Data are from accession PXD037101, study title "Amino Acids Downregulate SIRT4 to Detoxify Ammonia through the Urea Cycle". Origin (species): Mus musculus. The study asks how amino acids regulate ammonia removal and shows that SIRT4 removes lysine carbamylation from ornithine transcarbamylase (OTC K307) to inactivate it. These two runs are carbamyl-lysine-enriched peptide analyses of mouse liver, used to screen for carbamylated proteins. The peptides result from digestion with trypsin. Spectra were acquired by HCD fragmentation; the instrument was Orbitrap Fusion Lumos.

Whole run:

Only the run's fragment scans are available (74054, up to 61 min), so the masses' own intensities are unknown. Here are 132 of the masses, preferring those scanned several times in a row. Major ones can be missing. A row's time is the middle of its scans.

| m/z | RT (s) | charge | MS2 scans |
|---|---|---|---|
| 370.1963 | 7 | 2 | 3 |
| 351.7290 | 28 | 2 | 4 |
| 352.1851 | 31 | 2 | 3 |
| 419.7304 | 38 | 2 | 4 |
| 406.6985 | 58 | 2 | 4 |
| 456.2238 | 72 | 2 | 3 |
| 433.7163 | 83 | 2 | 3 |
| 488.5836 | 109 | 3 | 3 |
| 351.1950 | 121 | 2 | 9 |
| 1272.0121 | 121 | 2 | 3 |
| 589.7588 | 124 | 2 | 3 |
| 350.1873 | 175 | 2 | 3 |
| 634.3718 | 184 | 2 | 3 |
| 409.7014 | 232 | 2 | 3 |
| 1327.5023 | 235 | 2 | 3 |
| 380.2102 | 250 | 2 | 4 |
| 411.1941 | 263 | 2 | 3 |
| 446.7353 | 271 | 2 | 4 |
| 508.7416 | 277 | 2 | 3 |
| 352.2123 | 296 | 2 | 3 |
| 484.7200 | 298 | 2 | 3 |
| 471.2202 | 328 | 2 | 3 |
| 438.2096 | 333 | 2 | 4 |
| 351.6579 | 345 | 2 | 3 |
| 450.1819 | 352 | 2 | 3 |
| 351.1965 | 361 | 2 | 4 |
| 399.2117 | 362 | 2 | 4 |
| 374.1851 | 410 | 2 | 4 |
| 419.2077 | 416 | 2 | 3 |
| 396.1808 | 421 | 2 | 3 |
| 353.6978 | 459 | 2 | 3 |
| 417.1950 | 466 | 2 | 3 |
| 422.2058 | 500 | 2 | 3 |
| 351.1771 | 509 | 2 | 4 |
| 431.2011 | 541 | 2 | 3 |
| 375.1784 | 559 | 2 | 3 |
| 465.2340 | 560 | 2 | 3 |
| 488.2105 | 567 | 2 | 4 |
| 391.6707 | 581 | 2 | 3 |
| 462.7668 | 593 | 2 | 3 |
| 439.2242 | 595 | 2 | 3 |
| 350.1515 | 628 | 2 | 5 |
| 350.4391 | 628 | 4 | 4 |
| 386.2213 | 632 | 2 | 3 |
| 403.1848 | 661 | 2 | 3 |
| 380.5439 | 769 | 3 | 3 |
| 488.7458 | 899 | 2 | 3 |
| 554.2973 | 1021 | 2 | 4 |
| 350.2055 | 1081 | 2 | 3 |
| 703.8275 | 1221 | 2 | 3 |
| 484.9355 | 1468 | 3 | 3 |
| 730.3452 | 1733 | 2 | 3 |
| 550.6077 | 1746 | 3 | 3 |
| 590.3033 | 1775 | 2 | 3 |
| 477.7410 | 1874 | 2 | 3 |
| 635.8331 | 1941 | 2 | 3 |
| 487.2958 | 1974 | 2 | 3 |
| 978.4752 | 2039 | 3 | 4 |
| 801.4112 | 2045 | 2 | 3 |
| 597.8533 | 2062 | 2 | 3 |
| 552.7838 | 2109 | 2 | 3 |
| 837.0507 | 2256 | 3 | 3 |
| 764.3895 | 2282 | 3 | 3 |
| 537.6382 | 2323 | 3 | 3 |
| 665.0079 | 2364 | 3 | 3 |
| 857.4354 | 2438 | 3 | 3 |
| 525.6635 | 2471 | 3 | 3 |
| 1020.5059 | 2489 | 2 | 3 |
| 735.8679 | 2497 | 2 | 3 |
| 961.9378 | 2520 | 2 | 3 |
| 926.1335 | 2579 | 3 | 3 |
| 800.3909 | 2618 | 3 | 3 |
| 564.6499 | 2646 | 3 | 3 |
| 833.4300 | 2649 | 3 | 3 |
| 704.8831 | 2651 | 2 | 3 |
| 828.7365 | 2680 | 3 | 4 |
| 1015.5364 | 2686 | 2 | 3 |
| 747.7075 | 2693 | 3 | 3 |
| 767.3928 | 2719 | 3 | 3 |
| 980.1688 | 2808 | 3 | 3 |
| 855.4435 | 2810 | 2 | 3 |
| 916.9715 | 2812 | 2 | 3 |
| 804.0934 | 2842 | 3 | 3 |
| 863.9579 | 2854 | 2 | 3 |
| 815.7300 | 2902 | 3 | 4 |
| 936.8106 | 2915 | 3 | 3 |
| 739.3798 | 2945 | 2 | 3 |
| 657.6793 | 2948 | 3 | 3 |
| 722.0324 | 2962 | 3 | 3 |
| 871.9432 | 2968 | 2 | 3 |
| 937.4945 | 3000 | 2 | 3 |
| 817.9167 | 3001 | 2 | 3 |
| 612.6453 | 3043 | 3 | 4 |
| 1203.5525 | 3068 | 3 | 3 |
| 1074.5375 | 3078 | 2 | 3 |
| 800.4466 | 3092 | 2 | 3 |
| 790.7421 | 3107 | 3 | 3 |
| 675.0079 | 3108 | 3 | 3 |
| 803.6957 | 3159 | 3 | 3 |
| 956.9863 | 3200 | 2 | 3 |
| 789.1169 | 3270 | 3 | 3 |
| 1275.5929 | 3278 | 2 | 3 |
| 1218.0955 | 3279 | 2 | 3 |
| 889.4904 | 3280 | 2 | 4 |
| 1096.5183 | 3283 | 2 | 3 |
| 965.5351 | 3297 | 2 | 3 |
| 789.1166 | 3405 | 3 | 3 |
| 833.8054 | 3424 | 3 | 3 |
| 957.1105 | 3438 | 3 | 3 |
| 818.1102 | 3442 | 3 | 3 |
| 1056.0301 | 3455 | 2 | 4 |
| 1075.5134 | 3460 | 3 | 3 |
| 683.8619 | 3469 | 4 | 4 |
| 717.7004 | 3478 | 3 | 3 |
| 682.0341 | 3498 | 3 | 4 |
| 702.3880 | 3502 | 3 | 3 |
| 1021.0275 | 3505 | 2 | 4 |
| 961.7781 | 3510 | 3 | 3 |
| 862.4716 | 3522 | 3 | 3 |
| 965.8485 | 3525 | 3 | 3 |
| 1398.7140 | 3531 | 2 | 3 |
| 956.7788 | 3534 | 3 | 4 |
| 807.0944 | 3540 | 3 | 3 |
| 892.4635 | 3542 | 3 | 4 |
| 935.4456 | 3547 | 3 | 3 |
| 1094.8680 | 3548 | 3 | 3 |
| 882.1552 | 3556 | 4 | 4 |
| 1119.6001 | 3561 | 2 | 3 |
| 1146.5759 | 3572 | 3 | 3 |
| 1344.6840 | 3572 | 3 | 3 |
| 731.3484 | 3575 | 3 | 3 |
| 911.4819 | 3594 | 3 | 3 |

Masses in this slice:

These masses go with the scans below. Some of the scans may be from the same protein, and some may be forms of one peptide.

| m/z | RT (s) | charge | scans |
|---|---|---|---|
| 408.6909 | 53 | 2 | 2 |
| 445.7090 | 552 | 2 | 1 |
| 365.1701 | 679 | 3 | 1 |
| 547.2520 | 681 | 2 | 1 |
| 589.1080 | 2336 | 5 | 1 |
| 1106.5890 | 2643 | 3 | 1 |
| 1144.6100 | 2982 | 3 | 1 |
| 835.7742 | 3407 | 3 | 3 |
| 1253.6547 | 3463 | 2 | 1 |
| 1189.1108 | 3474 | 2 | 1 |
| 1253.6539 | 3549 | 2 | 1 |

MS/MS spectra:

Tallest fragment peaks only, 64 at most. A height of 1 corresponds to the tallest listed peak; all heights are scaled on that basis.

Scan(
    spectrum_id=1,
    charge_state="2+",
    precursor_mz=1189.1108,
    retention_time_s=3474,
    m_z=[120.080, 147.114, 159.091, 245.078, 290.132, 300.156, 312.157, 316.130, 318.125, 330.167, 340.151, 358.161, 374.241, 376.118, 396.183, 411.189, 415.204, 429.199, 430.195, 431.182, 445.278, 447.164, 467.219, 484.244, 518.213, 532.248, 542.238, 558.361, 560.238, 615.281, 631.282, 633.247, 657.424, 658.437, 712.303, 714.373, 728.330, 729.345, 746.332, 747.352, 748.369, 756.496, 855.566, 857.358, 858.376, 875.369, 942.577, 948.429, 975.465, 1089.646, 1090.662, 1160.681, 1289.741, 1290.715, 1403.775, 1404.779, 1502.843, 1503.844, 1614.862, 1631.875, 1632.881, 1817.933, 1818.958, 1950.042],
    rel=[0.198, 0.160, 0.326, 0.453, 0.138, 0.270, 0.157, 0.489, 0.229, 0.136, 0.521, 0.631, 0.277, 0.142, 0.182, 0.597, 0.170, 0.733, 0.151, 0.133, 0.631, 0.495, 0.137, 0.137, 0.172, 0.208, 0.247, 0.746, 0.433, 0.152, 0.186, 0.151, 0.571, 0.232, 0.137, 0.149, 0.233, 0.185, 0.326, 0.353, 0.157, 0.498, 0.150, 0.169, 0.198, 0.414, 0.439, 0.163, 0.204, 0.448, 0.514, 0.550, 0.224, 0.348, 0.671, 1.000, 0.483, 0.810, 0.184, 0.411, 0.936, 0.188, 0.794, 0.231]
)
Top candidate: EDIAMWEVNEAFSVVVLANIK
Estimated confidence: near certain, 99%
Ions assigned: {"y13+ iso1": 1404.779, "y14+ iso1": 1503.844, "y5+": 558.361, "b4+": 429.199, "y13+": 1403.775, "y4+": 445.278, "b3+": 358.161, "b4-H2O+": 411.189, "y6+": 657.424, "b3-H2O+": 340.151, "y7+": 756.496, "int(WE)": 316.130, "y14+": 1502.843, "b2+": 245.078, "y10+": 1089.646, "b5+": 560.238, "b7+": 875.369, "y15+": 1631.875, "imm. W": 159.091, "b6+": 746.332, "y3+": 374.241, "int(DIA)": 300.156, "b5-H2O+": 542.238, "int(MW)": 318.125, "y12+": 1289.741, "imm. F": 120.080, "y15-NH3+": 1614.862, "b7-H2O+": 857.358, "y1+": 147.114, "y8+": 855.566, "int(MW-CO)": 290.132, "a3+": 330.167}

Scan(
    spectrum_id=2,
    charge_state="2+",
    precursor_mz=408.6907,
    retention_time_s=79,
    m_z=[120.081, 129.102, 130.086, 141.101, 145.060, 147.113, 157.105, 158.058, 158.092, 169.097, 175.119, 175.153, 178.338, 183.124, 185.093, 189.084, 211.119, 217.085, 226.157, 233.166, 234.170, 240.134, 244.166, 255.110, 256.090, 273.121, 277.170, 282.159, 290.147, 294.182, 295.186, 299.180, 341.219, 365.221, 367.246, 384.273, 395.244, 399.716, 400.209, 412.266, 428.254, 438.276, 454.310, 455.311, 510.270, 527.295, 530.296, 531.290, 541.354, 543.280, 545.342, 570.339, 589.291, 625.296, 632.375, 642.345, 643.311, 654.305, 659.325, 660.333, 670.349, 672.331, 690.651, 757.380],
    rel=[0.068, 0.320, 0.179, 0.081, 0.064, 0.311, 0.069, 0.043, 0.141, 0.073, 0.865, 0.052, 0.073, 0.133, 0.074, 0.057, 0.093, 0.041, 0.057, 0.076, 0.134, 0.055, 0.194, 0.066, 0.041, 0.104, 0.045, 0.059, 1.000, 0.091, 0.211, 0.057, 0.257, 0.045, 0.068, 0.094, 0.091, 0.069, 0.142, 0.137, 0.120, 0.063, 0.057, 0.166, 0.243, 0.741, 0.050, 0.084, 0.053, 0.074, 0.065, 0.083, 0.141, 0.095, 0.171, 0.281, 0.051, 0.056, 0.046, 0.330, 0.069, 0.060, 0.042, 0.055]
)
Top candidate: GSEDSPPK
Estimated confidence: near certain, 99%
Ions assigned: {"y1-H2O+": 129.102, "y1+": 147.113, "y3+": 341.219, "y2+": 244.166, "y1-NH3+": 130.086, "y4+": 428.254, "y5+": 543.280, "b2+": 145.060, "y6+": 672.331, "y2-H2O+": 226.157, "y6-H2O+": 654.305, "b3-H2O+": 256.090}

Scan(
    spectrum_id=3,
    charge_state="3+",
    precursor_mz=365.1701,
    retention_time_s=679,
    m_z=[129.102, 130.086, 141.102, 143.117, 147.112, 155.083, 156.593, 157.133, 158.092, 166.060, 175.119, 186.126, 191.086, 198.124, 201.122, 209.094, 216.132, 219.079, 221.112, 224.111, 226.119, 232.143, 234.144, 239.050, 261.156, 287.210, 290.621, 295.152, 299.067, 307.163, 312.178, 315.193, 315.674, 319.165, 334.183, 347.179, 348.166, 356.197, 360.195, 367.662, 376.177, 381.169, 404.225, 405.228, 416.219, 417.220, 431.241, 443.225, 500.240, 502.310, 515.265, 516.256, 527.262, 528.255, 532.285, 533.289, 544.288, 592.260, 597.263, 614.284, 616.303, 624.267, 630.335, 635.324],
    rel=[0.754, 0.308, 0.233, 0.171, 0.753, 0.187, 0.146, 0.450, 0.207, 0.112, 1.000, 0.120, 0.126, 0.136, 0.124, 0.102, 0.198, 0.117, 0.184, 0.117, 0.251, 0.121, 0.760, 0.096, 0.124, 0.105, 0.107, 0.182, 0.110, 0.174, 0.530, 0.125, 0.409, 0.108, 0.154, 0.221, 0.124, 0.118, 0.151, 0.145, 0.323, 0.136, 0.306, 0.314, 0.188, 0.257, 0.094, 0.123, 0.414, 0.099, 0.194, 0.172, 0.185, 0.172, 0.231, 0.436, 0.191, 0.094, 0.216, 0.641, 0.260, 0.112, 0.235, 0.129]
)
Top candidate: NDLHNGMHR
Estimated confidence: near certain, 99%
Ions assigned: {"y1+": 175.119, "y5+": 614.284, "y2+": 312.178, "y4+": 500.240, "y6++": 376.177, "y5-NH3+": 597.263, "y1-NH3+": 158.092, "y2-NH3+": 295.152, "y2++": 156.593, "y6-NH3++": 367.662, "y3+": 443.225}

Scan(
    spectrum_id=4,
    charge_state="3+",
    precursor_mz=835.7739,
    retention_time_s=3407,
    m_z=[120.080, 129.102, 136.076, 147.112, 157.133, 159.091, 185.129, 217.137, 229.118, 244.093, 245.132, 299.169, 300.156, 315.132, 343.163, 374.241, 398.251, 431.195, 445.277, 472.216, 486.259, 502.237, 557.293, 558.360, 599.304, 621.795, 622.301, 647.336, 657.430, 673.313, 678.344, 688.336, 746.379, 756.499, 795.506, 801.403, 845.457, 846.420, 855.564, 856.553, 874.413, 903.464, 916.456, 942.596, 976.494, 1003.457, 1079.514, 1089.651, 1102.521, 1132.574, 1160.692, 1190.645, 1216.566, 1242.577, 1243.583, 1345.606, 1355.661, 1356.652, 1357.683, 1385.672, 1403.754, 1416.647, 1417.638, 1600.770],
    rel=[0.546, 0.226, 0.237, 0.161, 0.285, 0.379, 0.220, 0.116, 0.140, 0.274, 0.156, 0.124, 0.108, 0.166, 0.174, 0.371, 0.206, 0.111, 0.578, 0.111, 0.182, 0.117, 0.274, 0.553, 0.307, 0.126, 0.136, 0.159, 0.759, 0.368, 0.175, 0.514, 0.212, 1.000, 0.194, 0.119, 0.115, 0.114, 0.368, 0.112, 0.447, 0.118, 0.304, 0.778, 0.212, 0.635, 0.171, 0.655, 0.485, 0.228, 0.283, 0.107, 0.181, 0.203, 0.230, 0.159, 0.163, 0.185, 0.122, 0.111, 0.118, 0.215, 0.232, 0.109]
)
Compared with scan 1, the neutral mass is about 128.09 Da heavier. Shared peaks include scan 1's y1+, y3+, y4+, y5+, y6+, y7+, y8+ and y10+. Moved by the same mass: scan 1's b3+ to 486.259 (b4+ here), b4+ to 557.293 (b5+ here), b5+ to 688.336 (b6+ here), b6+ to 874.413 (b7+ here), b7+ to 1003.457 (b8+ here).
Top candidate: KEDIAMWEVNEAFSVVVLANIK
Estimated confidence: near certain, 99%
Ions assigned: {"y7+": 756.499, "y9+": 942.596, "y6+": 657.430, "y10+": 1089.651, "b8+": 1003.457, "y4+": 445.277, "y5+": 558.360, "imm. F": 120.080, "b6+": 688.336, "b9+": 1102.521, "b7+": 874.413, "imm. W": 159.091, "y3+": 374.241, "b11++": 673.313, "y8+": 855.564, "int(IA-CO)": 157.133, "y11+": 1160.692, "int(NE)": 244.093, "b5+": 557.293, "b12+ iso1": 1417.638, "y1-H2O+": 129.102, "int(IA)": 185.129, "b12+": 1416.647, "b4+": 486.259, "b10+": 1216.566, "int(EVN)": 343.163, "int(NEA)": 315.132, "y1+": 147.112, "b11+": 1345.606, "int(DI)": 229.118, "int(LAN)": 299.169, "b8++": 502.237, "a7+": 846.420, "int(DIAM)": 431.195, "int(DIA)": 300.156}

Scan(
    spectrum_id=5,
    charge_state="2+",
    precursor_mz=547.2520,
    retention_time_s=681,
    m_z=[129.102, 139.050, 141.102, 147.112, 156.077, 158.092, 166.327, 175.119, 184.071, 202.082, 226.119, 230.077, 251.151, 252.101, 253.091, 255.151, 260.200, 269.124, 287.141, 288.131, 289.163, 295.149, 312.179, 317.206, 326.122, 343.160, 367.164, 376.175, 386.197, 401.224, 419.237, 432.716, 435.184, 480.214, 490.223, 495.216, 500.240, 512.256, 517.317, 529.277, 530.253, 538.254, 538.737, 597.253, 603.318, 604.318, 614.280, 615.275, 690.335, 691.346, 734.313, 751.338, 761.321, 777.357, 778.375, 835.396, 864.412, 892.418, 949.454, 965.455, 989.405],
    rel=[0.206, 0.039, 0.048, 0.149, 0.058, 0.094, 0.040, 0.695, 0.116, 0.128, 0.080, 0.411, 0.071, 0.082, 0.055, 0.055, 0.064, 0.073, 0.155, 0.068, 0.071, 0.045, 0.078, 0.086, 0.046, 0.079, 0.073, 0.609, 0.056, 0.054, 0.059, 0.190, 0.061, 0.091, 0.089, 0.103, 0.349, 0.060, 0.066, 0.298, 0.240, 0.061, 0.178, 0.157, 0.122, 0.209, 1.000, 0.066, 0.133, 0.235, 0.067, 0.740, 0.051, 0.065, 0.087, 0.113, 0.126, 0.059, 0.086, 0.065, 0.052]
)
Same neutral mass as scan 3, at another charge and at about the same time. Recurring here: that scan's y1+, y2+, y4+, y5+ and y6++.
Top candidate: NDLHNGMHR
Estimated confidence: near certain, 99%
Ions assigned: {"y5+": 614.280, "y6+": 751.338, "y1+": 175.119, "y6++": 376.175, "b2+": 230.077, "y4+": 500.240, "y7++": 432.716, "precursor-NH3++": 538.737, "y5-NH3+": 597.253, "a2+": 202.082, "y7+": 864.412, "y1-NH3+": 158.092, "b4+": 480.214, "y8++": 490.223, "b3+": 343.160, "y2+": 312.179, "int(LH)": 251.151, "y6-NH3+": 734.313, "precursor-H2O++": 538.254, "y2-NH3+": 295.149}

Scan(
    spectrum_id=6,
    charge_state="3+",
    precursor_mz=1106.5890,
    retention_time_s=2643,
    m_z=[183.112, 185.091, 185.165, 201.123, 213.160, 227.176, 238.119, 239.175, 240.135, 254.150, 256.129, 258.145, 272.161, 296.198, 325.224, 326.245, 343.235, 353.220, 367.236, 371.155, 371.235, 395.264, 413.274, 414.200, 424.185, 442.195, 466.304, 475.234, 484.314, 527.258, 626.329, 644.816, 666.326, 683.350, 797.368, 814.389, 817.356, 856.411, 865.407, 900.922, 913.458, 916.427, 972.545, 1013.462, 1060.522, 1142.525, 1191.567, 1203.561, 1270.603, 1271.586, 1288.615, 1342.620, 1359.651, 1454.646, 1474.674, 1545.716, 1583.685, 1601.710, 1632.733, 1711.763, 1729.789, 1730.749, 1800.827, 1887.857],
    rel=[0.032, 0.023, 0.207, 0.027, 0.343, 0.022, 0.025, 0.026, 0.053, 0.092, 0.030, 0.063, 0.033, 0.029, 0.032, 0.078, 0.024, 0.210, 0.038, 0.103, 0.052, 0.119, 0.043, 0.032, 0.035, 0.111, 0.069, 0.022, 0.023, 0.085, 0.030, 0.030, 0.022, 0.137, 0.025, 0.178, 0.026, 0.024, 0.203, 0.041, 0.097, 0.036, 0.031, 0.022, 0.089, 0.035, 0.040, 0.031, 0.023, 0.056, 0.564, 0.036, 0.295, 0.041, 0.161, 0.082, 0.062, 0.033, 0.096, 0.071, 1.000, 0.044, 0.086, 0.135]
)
Top candidate: IVVHMAHALKPGEFGLASIC[Carbamidomethyl]NGGGGASALLIEK
Estimated confidence: toss-up, 60%
Ions assigned: {"b2+": 213.160, "a2+": 185.165, "y2-H2O+": 258.145, "y3-H2O+": 371.235, "b9+": 972.545, "y4-H2O+": 484.314}

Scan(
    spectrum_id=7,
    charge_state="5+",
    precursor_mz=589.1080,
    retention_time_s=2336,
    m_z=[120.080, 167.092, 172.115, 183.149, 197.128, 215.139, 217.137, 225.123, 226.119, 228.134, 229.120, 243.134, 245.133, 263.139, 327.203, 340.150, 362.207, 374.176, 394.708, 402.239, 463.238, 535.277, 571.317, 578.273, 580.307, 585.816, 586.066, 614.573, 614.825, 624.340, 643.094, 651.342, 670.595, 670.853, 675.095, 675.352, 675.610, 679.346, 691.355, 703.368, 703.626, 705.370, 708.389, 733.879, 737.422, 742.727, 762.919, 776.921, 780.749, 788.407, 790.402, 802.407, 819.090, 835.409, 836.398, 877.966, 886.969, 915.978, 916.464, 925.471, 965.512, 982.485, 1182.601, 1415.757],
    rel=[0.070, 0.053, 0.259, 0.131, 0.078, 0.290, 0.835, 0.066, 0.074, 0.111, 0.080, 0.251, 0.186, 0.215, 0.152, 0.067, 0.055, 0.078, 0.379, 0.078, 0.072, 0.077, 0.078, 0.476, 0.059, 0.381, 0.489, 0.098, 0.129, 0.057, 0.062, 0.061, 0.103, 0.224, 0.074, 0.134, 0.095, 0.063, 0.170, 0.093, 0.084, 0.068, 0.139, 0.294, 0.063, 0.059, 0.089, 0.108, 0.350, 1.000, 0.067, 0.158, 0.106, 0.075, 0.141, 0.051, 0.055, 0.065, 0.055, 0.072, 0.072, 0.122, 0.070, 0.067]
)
Top candidate: MLEIDPQK[Carbamidomethyl]VNIHGGAVSLGHPIGMSGAR
Estimated confidence: likely, 70%
Ions assigned: {"y8+": 788.407, "a2+": 217.137, "y6+": 578.273, "y8++": 394.708, "y23+++": 780.749, "y16++": 733.879, "int(LE-CO)": 215.139, "int(LE)": 243.134, "b2+": 245.133, "y7+": 691.355, "y17++": 802.407, "int(VNI)": 327.203, "y10+": 982.485, "int(NI)": 228.134, "y24+++": 819.090, "int(ID)": 229.120, "b3+": 374.176, "y17+++": 535.277, "int(PQ)": 226.119, "y9++": 463.238, "y9+": 925.471, "y20++": 965.512, "y12+": 1182.601, "y15++": 705.370, "int(LE-H2O)": 225.123, "y19++": 915.978}

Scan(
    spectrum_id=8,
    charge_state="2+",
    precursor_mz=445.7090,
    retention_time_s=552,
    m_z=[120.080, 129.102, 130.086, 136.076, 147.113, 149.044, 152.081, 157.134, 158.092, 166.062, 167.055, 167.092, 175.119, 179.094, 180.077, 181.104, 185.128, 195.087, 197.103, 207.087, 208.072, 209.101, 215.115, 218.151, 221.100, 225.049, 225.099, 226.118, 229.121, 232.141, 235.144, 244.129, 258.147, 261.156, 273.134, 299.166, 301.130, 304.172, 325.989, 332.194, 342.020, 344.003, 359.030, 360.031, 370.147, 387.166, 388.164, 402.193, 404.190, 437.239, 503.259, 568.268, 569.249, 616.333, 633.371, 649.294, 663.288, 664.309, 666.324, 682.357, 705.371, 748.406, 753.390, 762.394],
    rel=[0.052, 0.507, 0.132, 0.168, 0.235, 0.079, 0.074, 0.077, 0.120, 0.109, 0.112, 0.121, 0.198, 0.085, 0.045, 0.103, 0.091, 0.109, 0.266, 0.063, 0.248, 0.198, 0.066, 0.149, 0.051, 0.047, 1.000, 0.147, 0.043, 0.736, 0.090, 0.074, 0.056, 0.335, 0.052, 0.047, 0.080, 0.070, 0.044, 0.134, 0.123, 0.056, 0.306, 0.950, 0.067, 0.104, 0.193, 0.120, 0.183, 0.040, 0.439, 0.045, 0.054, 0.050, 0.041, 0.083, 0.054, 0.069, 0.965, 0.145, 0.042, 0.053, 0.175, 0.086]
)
Top candidate: SHYVGDGR
Estimated confidence: near certain, 99%
Ions assigned: {"b2+": 225.099, "y6+": 666.324, "y2+": 232.141, "y5+": 503.259, "a2+": 197.103, "y1+": 175.119, "b3+": 388.164, "y4+": 404.190, "imm. Y": 136.076, "y1-NH3+": 158.092, "y7++": 402.193, "y4-NH3+": 387.166, "y6-NH3+": 649.294, "int(HY)": 301.130, "y2-NH3+": 215.115, "b2-H2O+": 207.087, "int(HY-CO)": 273.134}

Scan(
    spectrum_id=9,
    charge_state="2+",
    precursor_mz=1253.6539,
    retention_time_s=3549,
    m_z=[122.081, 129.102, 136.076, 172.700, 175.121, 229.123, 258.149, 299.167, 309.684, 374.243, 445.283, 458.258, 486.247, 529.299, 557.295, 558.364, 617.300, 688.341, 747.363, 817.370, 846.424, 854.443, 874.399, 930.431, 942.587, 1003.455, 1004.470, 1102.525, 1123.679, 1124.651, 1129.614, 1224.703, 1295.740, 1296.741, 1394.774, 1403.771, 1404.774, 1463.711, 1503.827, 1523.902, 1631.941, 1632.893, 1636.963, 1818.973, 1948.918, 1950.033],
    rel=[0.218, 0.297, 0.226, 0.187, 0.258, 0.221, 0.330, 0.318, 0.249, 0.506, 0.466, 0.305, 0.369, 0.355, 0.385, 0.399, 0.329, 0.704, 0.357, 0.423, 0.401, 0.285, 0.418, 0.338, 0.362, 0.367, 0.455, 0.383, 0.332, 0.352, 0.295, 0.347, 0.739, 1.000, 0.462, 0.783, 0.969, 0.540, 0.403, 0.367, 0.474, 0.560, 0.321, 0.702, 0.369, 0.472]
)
Compared with scan 4, the neutral mass is about 0.99 Da heavier. Shared peaks include that scan's b6+, b7+, b8+, b9+, y3+, y4+, y5+ and y9+.
Top candidate: KEDIAMWEVN[Deamidated]EAFSVVVLANIK
Estimated confidence: likely, 80%
Ions assigned: {"y13+": 1404.774, "b6+": 688.341, "y16+": 1818.973, "y15+": 1632.893, "y3+": 374.243, "y17+": 1950.033, "y4+": 445.283, "b14-H2O++": 817.370, "b7+": 874.399, "y14+": 1503.827, "a7+": 846.424, "y5+": 558.364, "b5+": 557.295, "b9+": 1102.525, "b4+": 486.247, "b17+": 1948.918, "b8+": 1003.455, "y9+": 942.587, "a5+": 529.299, "b2+": 258.149, "y1-H2O+": 129.102}

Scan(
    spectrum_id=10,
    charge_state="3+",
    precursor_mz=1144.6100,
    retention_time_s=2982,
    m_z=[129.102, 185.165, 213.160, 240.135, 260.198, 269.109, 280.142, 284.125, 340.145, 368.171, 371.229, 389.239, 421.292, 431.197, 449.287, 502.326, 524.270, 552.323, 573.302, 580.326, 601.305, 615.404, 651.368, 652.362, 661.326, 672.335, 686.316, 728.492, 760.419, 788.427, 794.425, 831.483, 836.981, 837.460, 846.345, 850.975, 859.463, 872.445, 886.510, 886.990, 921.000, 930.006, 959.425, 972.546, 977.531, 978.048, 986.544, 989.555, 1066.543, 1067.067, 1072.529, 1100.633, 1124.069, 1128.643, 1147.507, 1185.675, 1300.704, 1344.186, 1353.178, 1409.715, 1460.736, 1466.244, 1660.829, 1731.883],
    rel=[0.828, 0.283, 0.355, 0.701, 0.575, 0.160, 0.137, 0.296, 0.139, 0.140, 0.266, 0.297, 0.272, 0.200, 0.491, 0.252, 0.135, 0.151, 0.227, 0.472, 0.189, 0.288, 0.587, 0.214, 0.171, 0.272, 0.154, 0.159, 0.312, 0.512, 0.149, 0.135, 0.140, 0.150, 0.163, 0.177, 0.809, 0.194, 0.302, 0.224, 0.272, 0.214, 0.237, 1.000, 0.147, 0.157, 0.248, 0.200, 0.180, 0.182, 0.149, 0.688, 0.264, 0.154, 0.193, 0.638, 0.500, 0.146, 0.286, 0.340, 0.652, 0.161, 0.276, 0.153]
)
Top candidate: IVVHMAHALKPGEFGLASIC[Carbamidomethyl]N[Deamidated]GGGGASALLIEKL
Estimated confidence: near certain, 99%
Ions assigned: {"b9+": 972.546, "b8+": 859.463, "b10+": 1100.633, "y15+": 1460.736, "y13+": 1185.675, "b6+": 651.368, "y2+": 260.198, "b7+": 788.427, "y14+": 1300.704, "b4+": 449.287, "b5+": 580.326, "b2+": 213.160, "y3+": 389.239, "int(PGE)": 284.125, "y5+": 615.404, "a2+": 185.165, "y17+": 1660.829, "b18-H2O++": 921.000, "a4+": 421.292, "y3-H2O+": 371.229, "b21++": 1124.069, "y4+": 502.326, "b19++": 986.544, "b18++": 930.006, "b20++": 1066.543, "b16++": 850.975, "y6+": 728.492, "b19-NH3++": 978.048, "y12+": 1128.643, "y18+": 1731.883, "b15++": 794.425, "b19-H2O++": 977.531, "int(VHM)": 368.171, "int(HMA)": 340.145, "int(AHA)": 280.142}

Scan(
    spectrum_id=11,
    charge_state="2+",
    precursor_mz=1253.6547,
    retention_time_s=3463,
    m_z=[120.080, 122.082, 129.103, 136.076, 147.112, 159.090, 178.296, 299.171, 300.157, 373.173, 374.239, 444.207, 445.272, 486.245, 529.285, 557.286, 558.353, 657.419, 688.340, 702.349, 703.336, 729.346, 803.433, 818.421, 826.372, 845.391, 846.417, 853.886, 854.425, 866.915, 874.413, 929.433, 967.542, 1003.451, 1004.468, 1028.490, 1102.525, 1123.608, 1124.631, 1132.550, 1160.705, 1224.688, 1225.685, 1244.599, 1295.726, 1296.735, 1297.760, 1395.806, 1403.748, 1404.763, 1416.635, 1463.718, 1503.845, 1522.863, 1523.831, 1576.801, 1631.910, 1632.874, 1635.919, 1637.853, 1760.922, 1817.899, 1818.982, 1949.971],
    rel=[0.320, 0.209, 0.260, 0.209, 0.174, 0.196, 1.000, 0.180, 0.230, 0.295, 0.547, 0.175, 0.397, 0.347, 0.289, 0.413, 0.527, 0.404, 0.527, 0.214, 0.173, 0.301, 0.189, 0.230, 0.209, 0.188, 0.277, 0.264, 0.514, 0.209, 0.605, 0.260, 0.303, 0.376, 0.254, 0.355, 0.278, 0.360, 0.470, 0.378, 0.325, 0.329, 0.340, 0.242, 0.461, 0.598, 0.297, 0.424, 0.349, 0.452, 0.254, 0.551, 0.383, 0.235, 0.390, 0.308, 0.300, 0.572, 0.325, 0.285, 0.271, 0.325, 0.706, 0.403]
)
Against scan 4, the neutral mass is about 0.99 Da heavier. The peaks in common include that scan's b8+, b9+, y1+, y3+, y4+, y5+, y6+ and y11+.
Top candidate: KEDIAMWEVN[Deamidated]EAFSVVVLANIK
Estimated confidence: very likely, 85%
Ions assigned: {"y16+": 1818.982, "b7+": 874.413, "y15+": 1632.874, "y3+": 374.239, "b6+": 688.340, "y5+": 558.353, "y13+": 1404.763, "b5+": 557.286, "y6+": 657.419, "y17+": 1949.971, "y4+": 445.272, "y14+": 1503.845, "b8+": 1003.451, "y11+": 1160.705, "imm. F": 120.080, "b3+": 373.173, "b9+": 1102.525, "a7+": 846.417, "y1-H2O+": 129.103, "int(DIA)": 300.157, "b14++": 826.372, "b15-H2O++": 866.915, "imm. W": 159.090, "int(LAN)": 299.171, "y1+": 147.112}

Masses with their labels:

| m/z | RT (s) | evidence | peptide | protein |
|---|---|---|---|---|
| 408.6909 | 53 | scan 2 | GSEDSPPK | Ptdss1 |
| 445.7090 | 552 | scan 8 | SHYVGDGR | Stab2 |
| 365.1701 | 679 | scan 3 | NDLHNGMHR | Stab2 |
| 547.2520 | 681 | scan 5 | NDLHNGMHR | Stab2 |
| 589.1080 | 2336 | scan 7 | MLEIDPQK[Carbamidomethyl]VNIHGGAVSLGHPIGMSGAR (uncertain) | Acat1, if the peptide is right |
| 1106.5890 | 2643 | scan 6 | IVVHMAHALKPGEFGLASIC[Carbamidomethyl]NGGGGASALLIEK (uncertain) | Acat1, if the peptide is right |
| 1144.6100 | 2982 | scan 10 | IVVHMAHALKPGEFGLASIC[Carbamidomethyl]N[Deamidated]GGGGASALLIEKL | Acat1 |
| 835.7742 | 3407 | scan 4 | KEDIAMWEVNEAFSVVVLANIK | Acat1 |
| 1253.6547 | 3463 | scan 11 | KEDIAMWEVN[Deamidated]EAFSVVVLANIK | Acat1 |
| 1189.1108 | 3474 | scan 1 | EDIAMWEVNEAFSVVVLANIK | Acat1 |
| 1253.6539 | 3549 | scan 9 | KEDIAMWEVN[Deamidated]EAFSVVVLANIK (uncertain) | Acat1, if the peptide is right |

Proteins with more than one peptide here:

- Scans 1, 4, 10 and 11: 3 peptides of Acetyl-CoA acetyltransferase, mitochondrial (Acat1, Q8QZT1). These scans cover residues 341-362 and 391-424 of its 424 residues. Scans 6, 7 and 9 may belong here too.
- Scans 3, 5 and 8: 2 peptides of Stabilin-2 (Stab2, Q8R4U0). These scans cover residues 1220-1228 and 2163-2170 of its 2559 residues.